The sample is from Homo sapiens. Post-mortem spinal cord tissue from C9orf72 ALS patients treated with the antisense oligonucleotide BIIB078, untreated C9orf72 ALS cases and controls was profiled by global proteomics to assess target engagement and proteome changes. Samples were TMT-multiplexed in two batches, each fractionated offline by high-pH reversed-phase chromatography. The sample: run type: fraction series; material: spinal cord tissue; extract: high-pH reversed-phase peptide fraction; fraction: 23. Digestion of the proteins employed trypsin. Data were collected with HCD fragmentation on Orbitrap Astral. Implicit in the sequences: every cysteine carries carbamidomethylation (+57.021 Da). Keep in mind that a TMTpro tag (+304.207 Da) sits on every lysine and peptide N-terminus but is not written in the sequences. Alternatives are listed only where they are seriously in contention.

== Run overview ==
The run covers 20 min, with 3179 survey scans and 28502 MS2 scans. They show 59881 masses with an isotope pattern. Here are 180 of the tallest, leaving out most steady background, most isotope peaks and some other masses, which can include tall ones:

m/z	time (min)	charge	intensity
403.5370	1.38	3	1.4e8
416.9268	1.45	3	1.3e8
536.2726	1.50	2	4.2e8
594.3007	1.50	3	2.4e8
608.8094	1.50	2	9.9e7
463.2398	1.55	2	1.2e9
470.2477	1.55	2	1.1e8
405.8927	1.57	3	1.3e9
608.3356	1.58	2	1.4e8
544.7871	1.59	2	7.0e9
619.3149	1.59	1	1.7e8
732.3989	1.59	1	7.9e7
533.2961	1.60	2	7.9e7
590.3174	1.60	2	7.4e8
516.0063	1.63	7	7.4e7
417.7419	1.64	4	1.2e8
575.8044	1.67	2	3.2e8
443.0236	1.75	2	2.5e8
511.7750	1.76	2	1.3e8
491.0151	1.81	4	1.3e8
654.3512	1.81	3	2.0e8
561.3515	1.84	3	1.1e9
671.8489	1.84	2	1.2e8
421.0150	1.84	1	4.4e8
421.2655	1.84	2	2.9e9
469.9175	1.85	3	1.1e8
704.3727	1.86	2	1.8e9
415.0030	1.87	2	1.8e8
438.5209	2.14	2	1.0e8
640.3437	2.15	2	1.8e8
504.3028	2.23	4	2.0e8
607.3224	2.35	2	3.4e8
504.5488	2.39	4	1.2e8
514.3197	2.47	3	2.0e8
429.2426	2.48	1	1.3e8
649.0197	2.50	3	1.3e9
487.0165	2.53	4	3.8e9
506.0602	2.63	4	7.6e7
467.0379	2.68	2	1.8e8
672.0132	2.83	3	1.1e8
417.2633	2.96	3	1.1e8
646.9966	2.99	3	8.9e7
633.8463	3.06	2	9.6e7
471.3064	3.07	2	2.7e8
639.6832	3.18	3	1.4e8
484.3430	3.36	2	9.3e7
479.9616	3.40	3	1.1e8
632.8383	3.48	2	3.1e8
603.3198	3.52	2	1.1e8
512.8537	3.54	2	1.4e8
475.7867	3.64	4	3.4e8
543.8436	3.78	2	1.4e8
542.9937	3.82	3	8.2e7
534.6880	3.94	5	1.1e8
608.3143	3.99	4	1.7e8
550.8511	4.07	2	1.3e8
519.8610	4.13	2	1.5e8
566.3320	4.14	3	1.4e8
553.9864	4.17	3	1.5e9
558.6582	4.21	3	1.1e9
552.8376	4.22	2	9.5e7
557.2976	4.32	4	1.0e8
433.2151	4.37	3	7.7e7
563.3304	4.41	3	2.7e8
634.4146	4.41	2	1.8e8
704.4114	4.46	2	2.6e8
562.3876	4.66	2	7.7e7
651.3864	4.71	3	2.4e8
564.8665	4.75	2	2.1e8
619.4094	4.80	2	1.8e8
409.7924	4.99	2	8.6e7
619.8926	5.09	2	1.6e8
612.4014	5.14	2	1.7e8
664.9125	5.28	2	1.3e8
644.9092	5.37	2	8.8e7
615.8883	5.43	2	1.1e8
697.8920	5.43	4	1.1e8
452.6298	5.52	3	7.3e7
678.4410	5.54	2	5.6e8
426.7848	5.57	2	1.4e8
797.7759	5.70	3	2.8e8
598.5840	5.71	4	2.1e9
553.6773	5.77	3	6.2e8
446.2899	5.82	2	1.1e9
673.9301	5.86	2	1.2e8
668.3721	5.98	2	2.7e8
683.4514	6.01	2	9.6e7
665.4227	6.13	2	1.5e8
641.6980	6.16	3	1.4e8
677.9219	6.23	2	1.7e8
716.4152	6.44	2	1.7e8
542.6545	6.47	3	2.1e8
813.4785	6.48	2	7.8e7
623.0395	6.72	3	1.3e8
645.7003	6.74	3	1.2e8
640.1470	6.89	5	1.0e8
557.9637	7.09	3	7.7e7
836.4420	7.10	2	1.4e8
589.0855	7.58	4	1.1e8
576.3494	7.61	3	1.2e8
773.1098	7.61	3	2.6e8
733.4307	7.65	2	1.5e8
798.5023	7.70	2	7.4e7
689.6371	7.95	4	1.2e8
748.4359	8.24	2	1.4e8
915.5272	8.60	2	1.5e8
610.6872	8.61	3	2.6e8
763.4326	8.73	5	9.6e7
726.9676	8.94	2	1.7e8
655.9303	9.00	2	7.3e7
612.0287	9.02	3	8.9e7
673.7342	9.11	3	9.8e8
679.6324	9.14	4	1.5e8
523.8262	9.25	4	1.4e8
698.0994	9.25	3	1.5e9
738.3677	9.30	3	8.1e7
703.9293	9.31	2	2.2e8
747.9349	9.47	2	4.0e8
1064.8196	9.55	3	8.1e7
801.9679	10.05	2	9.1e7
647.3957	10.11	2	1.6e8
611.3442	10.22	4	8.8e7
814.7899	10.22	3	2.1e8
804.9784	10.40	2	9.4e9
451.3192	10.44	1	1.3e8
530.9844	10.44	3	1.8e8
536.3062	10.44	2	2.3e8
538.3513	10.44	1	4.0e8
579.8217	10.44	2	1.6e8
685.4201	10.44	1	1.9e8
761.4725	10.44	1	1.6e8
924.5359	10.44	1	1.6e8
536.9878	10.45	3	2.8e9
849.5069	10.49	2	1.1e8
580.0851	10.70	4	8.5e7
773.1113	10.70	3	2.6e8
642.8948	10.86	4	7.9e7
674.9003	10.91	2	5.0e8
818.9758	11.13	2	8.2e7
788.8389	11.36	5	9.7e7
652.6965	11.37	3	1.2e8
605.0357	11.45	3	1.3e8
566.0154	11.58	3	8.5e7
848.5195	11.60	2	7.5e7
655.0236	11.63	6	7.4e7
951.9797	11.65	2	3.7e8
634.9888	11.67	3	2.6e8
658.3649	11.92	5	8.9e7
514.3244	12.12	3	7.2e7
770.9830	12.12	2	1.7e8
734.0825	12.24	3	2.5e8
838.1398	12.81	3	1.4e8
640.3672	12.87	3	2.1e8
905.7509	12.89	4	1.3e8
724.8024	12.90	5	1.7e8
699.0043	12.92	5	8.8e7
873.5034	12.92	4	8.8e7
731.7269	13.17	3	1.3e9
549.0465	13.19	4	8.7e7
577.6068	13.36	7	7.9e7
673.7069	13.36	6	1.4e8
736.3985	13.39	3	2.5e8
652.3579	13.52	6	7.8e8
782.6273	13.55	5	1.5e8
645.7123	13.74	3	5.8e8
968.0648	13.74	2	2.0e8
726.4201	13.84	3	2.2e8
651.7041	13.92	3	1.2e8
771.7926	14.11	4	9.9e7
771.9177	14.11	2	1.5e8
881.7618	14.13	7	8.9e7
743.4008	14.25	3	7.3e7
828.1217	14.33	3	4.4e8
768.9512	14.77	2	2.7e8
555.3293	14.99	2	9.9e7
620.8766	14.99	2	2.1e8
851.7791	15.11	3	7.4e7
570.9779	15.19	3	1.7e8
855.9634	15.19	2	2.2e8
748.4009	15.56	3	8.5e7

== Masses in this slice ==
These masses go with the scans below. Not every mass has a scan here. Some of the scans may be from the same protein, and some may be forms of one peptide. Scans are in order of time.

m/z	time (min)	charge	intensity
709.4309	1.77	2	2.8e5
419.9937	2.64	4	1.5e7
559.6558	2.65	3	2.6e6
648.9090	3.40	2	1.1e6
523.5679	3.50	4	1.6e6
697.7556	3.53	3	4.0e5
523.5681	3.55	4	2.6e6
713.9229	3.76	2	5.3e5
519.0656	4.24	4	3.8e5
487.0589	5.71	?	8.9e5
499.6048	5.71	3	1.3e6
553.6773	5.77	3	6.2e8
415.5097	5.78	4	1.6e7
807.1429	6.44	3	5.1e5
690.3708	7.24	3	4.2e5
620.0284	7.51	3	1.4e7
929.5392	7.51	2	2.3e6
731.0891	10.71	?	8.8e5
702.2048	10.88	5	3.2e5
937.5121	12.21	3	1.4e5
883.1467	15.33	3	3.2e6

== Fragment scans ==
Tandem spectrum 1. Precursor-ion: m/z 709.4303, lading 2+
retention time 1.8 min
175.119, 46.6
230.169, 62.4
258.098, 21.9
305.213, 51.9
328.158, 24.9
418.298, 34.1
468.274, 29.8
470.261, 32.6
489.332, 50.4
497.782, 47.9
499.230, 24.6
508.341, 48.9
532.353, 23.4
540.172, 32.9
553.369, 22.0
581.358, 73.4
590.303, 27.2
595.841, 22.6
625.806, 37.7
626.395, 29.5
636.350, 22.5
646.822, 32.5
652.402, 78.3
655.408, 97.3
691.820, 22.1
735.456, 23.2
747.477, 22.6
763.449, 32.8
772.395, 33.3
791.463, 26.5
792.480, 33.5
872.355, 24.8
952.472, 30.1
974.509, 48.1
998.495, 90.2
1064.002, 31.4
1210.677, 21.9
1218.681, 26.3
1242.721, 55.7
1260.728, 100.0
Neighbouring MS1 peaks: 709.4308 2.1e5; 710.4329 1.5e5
Likeliest peptide: LAHHFGK [98%]
From: Hemoglobin subunit beta (HBB, P68871) (or a close relative)
Peak identities: y2 (508.341); y3 (655.408); y4 (792.480); b1 (418.298); b2 (489.332); b3 (626.395); b4 (763.449); a4 (735.456); tag ion (305.213)

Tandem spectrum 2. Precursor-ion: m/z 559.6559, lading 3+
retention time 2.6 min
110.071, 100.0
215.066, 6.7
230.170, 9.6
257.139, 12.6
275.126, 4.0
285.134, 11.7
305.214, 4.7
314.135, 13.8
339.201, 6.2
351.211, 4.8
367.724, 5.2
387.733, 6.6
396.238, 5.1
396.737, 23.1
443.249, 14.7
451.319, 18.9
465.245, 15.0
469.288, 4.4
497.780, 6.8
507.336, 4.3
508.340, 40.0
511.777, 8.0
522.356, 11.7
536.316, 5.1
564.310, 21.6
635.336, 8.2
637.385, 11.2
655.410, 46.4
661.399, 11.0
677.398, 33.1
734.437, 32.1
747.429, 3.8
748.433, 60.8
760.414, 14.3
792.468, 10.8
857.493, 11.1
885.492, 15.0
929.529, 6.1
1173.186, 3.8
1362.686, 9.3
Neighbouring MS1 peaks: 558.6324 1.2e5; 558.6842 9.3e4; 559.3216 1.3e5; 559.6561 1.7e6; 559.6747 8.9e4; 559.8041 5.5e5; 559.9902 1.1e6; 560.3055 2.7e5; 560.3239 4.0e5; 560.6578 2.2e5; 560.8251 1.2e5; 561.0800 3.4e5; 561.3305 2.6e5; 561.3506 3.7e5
Against scan 1, the neutral mass is about 259.10 Da heavier. Recurring here: scan 1's y2, y3 and y4. Moved by the same mass: that scan's b1 to 677.398 (b3 here), b2 to 748.433 (b4 here), b3 to 885.492 (b5 here).
Likeliest peptide: CVLAHHFGK [99%]
From: Hemoglobin subunit beta (HBB, P68871) (or a close relative)
Peak identities: y1 (451.319); y2 (508.340); y3 (655.410); y4 (792.468); y4(2+) (396.737); y5 (929.529); b1 (465.245); b2 (564.310); b3 (677.398); b4 (748.433); b5 (885.492); b5(2+) (443.249); b6(2+) (511.777); a2 (536.316); a5 (857.493); int. HF-CO (257.139); int. HH (275.126); int. HF (285.134); immonium H (110.071); tag ion (305.214)

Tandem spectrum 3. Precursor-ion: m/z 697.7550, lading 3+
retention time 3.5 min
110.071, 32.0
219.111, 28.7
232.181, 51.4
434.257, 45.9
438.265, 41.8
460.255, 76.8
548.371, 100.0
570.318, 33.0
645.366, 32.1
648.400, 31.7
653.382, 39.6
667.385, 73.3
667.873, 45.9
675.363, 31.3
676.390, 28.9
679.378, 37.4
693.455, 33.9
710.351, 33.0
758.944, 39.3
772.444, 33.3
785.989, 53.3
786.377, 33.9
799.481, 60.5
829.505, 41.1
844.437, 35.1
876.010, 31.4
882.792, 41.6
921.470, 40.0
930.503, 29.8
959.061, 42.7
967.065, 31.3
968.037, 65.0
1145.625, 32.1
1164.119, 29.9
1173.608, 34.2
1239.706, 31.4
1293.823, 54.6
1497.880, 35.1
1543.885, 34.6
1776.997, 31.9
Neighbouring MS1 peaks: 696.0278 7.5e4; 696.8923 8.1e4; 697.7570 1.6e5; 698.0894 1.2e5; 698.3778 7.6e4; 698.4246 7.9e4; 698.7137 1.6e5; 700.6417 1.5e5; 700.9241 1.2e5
Likeliest peptide: ESWHGKPLPK [95%]
From: Transketolase (TKT, P29401)
Peak identities: y2 (548.371); y8(2+) (785.989); y9(2+) (829.505); b1 (434.257); b4 (844.437); b6(2+) (667.385); b8 (1543.885); b8(2+) (772.444); a3 (679.378); immonium H (110.071)

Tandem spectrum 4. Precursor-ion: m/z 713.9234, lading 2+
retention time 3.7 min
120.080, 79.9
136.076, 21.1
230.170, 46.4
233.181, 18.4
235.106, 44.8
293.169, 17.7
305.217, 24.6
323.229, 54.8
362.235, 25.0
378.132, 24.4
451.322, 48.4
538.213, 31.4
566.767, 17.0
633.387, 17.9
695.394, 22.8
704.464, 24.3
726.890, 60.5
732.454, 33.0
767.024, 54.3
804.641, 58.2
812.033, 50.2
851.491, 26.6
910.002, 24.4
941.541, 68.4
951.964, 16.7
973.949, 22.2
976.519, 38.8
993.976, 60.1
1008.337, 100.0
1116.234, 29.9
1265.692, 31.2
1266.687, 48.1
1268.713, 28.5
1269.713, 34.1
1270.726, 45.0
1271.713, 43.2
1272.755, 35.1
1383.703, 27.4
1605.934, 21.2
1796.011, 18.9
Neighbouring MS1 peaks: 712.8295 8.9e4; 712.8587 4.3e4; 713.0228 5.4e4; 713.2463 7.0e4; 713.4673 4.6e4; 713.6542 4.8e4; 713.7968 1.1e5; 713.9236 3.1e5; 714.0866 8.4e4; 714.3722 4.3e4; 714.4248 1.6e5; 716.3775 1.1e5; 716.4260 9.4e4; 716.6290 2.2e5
Likeliest peptide: GITGVEDK [85%]
From: Transketolase (TKT, P29401)
Peak identities: y1 (451.322); y3 (695.394); y5 (851.491); b1 (362.235); b4 (633.387); b5 (732.454); b7 (976.519); a5 (704.464); tag ion (305.217)

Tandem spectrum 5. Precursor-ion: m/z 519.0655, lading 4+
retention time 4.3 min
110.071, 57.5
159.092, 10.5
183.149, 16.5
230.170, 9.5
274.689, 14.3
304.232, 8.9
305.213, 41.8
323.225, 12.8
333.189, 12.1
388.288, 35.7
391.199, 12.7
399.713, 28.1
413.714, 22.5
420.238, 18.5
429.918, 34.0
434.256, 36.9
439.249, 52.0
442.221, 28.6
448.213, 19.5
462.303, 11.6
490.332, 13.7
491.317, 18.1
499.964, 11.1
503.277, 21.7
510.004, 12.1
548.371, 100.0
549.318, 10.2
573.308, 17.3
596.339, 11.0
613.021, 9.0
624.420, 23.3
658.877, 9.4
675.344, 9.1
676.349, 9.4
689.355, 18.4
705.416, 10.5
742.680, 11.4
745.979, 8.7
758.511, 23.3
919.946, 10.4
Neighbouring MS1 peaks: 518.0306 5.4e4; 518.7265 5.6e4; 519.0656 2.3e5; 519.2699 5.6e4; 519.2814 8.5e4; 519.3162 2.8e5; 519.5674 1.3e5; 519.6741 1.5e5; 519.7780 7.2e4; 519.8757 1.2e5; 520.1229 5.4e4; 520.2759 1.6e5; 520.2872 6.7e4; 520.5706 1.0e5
Likeliest peptide: ES(-18.01)WHGKPLPK [85%]
From: Transketolase (TKT, P29401)
Peak identities: y2 (548.371); y2(2+) (274.689); y4 (758.511); y6(2+) (624.420); y7(3+) (462.303); b1 (434.256); b2 (503.277); b3 (689.355); b4(2+) (413.714); b5(2+) (442.221); b6(3+) (439.249); int. GK (490.332); immonium H (110.071); immonium W (159.092); tag ion (305.213)

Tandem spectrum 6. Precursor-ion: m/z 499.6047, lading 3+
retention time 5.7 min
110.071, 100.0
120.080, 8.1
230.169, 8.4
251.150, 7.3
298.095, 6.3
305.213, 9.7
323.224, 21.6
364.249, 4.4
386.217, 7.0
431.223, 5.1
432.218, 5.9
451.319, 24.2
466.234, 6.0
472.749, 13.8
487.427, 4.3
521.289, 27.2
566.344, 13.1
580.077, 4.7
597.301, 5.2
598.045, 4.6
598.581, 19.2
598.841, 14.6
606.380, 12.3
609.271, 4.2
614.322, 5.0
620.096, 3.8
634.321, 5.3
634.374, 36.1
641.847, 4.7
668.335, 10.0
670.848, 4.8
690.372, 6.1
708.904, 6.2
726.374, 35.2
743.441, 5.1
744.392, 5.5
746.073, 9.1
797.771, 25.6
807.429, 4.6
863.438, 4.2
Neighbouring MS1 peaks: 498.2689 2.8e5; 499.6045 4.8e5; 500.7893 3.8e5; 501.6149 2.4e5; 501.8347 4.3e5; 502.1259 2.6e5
Likeliest peptide: SELHCDK [98%]
From: Hemoglobin subunit beta (HBB, P68871) (or a close relative)
Peak identities: y1 (451.319); y2 (566.344); y3 (726.374); y4 (863.438); y4(2+) (432.218); b2 (521.289); b3 (634.374); b4(2+) (386.217); b5(2+) (466.234); a1 (364.249); a3 (606.380); int. LH (251.150); int. HC (298.095); immonium H (110.071); tag ion (305.213)

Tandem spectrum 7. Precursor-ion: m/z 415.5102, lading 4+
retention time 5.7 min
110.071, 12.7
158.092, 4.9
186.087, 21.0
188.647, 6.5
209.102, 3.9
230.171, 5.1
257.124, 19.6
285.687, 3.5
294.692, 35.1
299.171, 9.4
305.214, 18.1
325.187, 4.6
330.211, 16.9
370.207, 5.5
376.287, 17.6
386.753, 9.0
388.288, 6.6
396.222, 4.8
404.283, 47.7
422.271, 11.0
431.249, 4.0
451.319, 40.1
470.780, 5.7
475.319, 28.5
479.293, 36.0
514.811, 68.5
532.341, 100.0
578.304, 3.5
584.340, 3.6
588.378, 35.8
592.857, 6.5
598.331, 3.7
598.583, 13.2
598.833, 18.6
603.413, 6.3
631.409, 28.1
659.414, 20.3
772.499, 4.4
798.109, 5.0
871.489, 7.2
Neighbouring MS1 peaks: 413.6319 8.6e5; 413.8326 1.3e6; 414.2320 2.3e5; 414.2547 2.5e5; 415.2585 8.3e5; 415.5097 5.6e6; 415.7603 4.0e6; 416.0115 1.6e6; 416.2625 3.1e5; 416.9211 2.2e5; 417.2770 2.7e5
Likeliest peptide: VAGVANALAHK [99%]
From: Hemoglobin subunit beta (HBB, P68871) (or a close relative)
Peak identities: y1 (451.319); y2 (588.378); y2(2+) (294.692); y3 (659.414); y3(2+) (330.211); y4 (772.499); y4(2+) (386.753); y5(2+) (422.271); y6(2+) (479.293); y7(2+) (514.811); y9(2+) (592.857); b1 (404.283); b2 (475.319); b3 (532.341); b4 (631.409); y6-NH3(2+) (470.780); y9-NH3(2+) (584.340); a1 (376.287); a4 (603.413); int. AN-CO (158.092); int. AN (186.087); int. AH (209.102); int. ANA (257.124); int. NAL (299.171); int. ANAL (370.207); immonium H (110.071); tag ion (305.214)

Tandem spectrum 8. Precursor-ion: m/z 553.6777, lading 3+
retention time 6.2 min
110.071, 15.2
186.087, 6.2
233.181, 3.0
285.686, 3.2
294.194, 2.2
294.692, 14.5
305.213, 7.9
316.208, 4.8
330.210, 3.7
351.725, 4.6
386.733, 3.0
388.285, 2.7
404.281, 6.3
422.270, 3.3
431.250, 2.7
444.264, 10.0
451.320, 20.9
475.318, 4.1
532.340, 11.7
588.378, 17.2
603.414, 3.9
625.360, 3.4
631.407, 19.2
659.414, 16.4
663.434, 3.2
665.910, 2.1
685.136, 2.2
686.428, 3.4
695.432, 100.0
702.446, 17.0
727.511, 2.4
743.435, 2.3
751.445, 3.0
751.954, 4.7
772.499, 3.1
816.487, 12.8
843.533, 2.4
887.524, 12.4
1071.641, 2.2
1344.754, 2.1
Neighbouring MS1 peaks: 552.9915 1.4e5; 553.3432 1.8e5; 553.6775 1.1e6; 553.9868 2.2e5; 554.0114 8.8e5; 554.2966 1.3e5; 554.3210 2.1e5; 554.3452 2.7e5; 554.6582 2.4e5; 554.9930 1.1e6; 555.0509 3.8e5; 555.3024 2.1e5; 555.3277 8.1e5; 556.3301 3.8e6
The same neutral mass as scan 7, in a different charge state and at about the same time. The peaks in common include that scan's b4, y1, y2, y2(2+), y3, y3(2+), y4 and y5(2+).
Likeliest peptide: VAGVANALAHK [99%]
From: Hemoglobin subunit beta (HBB, P68871) (or a close relative)
Peak identities: y1 (451.320); y2 (588.378); y2(2+) (294.692); y3 (659.414); y3(2+) (330.210); y4 (772.499); y5 (843.533); y5(2+) (422.270); b1 (404.281); b2 (475.318); b3 (532.340); b4 (631.407); b5 (702.446); b6 (816.487); b7 (887.524); b9 (1071.641); a4 (603.414); int. AN (186.087); immonium H (110.071); tag ion (305.213)

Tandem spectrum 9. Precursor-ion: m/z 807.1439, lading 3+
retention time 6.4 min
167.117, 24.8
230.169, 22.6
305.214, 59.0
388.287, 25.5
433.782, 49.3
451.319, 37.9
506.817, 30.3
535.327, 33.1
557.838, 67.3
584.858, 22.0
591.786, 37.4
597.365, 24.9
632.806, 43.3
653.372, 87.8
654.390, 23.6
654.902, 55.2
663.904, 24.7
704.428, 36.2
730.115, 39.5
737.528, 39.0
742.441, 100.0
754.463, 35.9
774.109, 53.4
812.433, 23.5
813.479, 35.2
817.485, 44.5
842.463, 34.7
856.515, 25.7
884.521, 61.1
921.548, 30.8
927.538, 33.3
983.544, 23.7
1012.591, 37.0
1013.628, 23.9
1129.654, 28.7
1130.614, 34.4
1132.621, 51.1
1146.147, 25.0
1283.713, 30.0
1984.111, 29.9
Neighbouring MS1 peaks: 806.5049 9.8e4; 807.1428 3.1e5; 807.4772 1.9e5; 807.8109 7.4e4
Likeliest peptide: KEFTPPVQAAYQK [99%]
From: Hemoglobin subunit beta (HBB, P68871) (or a close relative)
Peak identities: y1 (451.319); y3 (742.441); y4 (813.479); y5 (884.521); y6 (1012.591); y9(2+) (653.372); b1 (737.528); b2(2+) (433.782); b3 (1013.628); b4(2+) (557.838); b6(2+) (654.902); b7(2+) (704.428); b5-H2O(2+) (597.365); tag ion (305.214)

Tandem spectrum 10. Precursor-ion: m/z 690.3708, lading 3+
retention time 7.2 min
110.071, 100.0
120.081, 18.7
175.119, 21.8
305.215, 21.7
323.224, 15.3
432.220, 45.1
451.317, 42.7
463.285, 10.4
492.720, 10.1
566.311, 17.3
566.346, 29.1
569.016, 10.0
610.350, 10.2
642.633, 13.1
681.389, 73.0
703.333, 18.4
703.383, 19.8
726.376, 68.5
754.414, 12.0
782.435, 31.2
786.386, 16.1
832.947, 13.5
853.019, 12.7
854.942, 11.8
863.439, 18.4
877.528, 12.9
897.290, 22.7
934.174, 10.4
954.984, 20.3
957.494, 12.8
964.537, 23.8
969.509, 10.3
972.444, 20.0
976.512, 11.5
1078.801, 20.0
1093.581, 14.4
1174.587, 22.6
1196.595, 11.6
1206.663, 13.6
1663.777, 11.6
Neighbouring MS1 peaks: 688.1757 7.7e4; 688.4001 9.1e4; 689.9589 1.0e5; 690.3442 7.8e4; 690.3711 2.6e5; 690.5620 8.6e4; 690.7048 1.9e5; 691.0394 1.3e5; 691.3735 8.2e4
Compared with scan 6, this peptide measures about 572.30 Da heavier. Recurring here: scan 6's y1, y2, y3, y4 and y4(2+). Shifted by that mass: that scan's b2 to 1093.581 (b8 here), b3 to 1206.663 (b9 here).
Likeliest peptide: GTFATLS(-18.01)ELHCDK [65%] / GTFATLSE(-18.01)LHCDK [25%]
These differ only in where the modification sits.
From: Hemoglobin subunit beta (HBB, P68871) (or a close relative)
Peak identities for the first candidate: y1 (451.317); y2 (566.346); y3 (726.376); y4 (863.439); y4(2+) (432.220); y5 (976.512); y7 (1174.587); b2 (463.285); b3 (610.350); b4 (681.389); b5 (782.435); b7 (964.537); b8 (1093.581); b9 (1206.663); immonium H (110.071); immonium F (120.081); tag ion (305.215)

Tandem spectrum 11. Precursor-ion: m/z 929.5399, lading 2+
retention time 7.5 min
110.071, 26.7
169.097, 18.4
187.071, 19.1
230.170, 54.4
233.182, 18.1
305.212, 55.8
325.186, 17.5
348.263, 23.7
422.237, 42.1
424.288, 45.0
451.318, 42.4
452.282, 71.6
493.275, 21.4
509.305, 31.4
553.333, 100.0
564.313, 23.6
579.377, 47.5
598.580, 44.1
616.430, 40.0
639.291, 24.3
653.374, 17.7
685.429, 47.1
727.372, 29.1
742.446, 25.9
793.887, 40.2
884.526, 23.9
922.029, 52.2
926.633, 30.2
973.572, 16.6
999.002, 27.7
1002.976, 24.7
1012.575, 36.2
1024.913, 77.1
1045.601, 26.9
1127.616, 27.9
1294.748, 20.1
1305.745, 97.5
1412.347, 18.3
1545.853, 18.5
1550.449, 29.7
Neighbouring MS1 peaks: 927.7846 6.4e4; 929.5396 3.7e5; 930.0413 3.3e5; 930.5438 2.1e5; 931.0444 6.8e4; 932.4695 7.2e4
Against scan 9, the neutral mass is about 561.34 Da lighter. Recurring here: that scan's y1, y3, y5, y6 and y9(2+). Shifted by that mass: that scan's b3 to 452.282 (b1 here).
Likeliest peptide: FTPPVQAAYQK [99%]
From: Hemoglobin subunit beta (HBB, P68871) (or a close relative)
Peak identities: y1 (451.318); y2 (579.377); y3 (742.446); y5 (884.526); y6 (1012.575); y9 (1305.745); y9(2+) (653.374); b1 (452.282); b2 (553.333); b7 (1045.601); a1 (424.288); int. PVQ (325.186); int. PPVQ (422.237); int. PPVQA (493.275); int. PPVQAA (564.313); tag ion (305.212)

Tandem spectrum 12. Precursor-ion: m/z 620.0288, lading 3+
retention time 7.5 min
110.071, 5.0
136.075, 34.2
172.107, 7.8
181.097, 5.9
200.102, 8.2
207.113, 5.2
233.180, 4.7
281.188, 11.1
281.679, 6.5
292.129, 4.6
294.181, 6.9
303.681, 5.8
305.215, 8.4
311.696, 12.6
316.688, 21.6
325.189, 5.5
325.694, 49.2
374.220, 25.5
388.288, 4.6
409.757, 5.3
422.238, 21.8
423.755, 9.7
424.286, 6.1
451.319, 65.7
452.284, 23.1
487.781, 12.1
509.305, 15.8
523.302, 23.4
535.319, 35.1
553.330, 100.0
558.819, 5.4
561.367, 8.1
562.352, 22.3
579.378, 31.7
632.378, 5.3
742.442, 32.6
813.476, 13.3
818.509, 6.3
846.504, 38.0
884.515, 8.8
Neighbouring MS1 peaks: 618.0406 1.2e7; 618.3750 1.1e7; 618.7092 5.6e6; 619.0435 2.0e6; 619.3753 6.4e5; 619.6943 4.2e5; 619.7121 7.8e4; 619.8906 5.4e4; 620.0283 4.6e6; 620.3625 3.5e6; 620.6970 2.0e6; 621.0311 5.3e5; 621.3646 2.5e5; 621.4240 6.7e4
The same neutral mass as scan 11, in a different charge state and at about the same time. Recurring here: scan 11's b1, b2, y1, y2, y3 and y5.
Likeliest peptide: FTPPVQAAYQK [99%]
From: Hemoglobin subunit beta (HBB, P68871) (or a close relative)
Peak identities: y1 (451.319); y2 (579.378); y3 (742.442); y4 (813.476); y5 (884.515); b1 (452.284); b2 (553.330); b5 (846.504); y2-H2O (561.367); y2-NH3 (562.352); y2-NH3(2+) (281.679); b2-H2O (535.319); b3-H2O (632.378); a1 (424.286); a5 (818.509); int. QA-CO (172.107); int. QA (200.102); int. YQ (292.129); int. PPV (294.181); int. PVQ (325.189); int. PPVQ (422.238); immonium Y (136.075); tag ion (305.215)

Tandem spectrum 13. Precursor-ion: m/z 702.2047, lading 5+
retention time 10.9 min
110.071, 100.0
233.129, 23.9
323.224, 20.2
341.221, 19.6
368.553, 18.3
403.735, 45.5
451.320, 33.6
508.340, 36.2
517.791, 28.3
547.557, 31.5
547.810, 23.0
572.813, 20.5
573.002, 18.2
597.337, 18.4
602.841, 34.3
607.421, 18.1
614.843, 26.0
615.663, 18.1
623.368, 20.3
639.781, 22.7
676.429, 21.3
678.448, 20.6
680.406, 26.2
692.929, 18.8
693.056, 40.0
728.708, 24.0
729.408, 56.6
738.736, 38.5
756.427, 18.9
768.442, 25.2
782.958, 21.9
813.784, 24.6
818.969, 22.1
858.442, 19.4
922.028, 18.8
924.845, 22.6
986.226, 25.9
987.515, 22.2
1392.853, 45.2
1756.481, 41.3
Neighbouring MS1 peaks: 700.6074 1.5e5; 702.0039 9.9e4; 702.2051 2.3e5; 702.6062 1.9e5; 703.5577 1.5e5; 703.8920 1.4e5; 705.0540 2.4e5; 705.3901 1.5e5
Likeliest peptide: HVHQIDAVLLSHPDPLHLGALPYAVGK selected as M+1 [90%]
From: Cleavage and polyadenylation specificity factor subunit 2 (CPSF2, Q9P2I0)
Peak identities: y1 (451.320); y2 (508.340); y4 (678.448); b4(2+) (403.735); b6(2+) (517.791); b8(2+) (602.841); b16(3+) (693.056); b17(3+) (738.736); b12-H2O(2+) (818.969); immonium H (110.071)

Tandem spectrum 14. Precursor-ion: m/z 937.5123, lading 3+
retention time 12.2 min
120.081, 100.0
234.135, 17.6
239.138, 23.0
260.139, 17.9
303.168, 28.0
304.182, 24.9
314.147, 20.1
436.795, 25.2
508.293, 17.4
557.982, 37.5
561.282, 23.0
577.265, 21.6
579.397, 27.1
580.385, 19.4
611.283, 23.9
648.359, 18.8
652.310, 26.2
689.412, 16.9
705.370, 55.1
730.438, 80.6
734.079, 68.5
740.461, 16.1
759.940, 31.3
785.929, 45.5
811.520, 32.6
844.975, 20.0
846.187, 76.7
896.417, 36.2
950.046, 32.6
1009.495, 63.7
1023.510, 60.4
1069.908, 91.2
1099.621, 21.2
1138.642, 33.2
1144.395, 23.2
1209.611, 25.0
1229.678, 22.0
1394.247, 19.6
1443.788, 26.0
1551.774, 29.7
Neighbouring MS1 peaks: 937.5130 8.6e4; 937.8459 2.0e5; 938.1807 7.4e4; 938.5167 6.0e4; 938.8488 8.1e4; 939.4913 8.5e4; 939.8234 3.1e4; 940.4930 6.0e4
Likeliest peptide: KYPYVEVNSILGIDSAYDR [90%]
From: UDP-glucose:glycoprotein glucosyltransferase 1 (UGGT1, Q9NYU2)
Peak identities: y5 (611.283); y8 (896.417); y9 (1009.495); y11 (1209.611); y14 (1551.774); b9(2+) (844.975)

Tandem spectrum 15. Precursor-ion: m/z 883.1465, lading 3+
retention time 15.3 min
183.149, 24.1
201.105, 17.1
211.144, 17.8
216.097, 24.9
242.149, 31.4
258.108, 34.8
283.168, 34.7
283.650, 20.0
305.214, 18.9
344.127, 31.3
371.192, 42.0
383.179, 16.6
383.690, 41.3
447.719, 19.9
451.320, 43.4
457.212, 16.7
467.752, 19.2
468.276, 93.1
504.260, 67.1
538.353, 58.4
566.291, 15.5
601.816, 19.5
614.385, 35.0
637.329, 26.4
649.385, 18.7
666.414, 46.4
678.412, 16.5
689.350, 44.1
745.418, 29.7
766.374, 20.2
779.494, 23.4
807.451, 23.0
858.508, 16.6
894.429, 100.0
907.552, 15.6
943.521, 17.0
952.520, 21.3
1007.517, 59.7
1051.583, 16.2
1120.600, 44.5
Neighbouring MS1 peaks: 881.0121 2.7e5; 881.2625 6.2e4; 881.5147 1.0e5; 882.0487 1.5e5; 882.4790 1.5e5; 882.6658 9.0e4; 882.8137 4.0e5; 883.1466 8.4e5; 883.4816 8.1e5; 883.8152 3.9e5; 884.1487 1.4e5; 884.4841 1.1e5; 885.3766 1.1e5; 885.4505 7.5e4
Likeliest peptide: NM(+15.99)AEQIIQEIYSQIQSK [99%]
From: Transketolase (TKT, P29401)
Peak identities: y1 (451.320); y2 (538.353); y3 (666.414); y4 (779.494); y5 (907.552); b2 (566.291); b3 (637.329); b4 (766.374); b5 (894.429); b6 (1007.517); b7 (1120.600); y3-NH3 (649.385); b6-CH4SO (943.521); int. EQI (371.192); tag ion (305.214)

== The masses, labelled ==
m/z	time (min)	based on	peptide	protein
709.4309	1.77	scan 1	LAHHFGK	HBB (or a close relative)
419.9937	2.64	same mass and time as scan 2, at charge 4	CVLAHHFGK	HBB (or a close relative)
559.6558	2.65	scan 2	CVLAHHFGK	HBB (or a close relative)
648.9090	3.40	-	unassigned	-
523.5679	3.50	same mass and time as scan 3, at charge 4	ESWHGKPLPK	TKT
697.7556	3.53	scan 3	ESWHGKPLPK	TKT
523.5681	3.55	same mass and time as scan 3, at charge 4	ESWHGKPLPK	TKT
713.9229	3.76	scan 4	GITGVEDK	TKT
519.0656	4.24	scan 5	ES(-18.01)WHGKPLPK	TKT
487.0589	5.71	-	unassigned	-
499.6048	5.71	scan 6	SELHCDK	HBB (or a close relative)
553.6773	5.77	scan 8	VAGVANALAHK	HBB (or a close relative)
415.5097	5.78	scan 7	VAGVANALAHK	HBB (or a close relative)
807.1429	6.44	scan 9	KEFTPPVQAAYQK	HBB (or a close relative)
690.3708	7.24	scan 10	GTFATLS(-18.01)ELHCDK (site uncertain)	HBB (or a close relative)
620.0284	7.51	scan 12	FTPPVQAAYQK	HBB (or a close relative)
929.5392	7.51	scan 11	FTPPVQAAYQK	HBB (or a close relative)
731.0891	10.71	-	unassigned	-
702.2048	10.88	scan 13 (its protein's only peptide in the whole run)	HVHQIDAVLLSHPDPLHLGALPYAVGK selected as M+1	CPSF2 (rests on one peptide)
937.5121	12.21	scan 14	KYPYVEVNSILGIDSAYDR	UGGT1
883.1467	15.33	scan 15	NM(+15.99)AEQIIQEIYSQIQSK	TKT

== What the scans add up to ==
- Scans 1, 2, 6, 7, 8, 9, 10, 11 and 12: 7 peptides of Hemoglobin subunit beta (HBB, P68871). These scans cover residues 84-96, 113-133 and 135-145 of its 147 residues. 2 of the peptides could also come from a close relative.
- Scans 3, 4, 5 and 15: 3 peptides of Transketolase (TKT, P29401). These scans cover residues 247-281 of its 623 residues.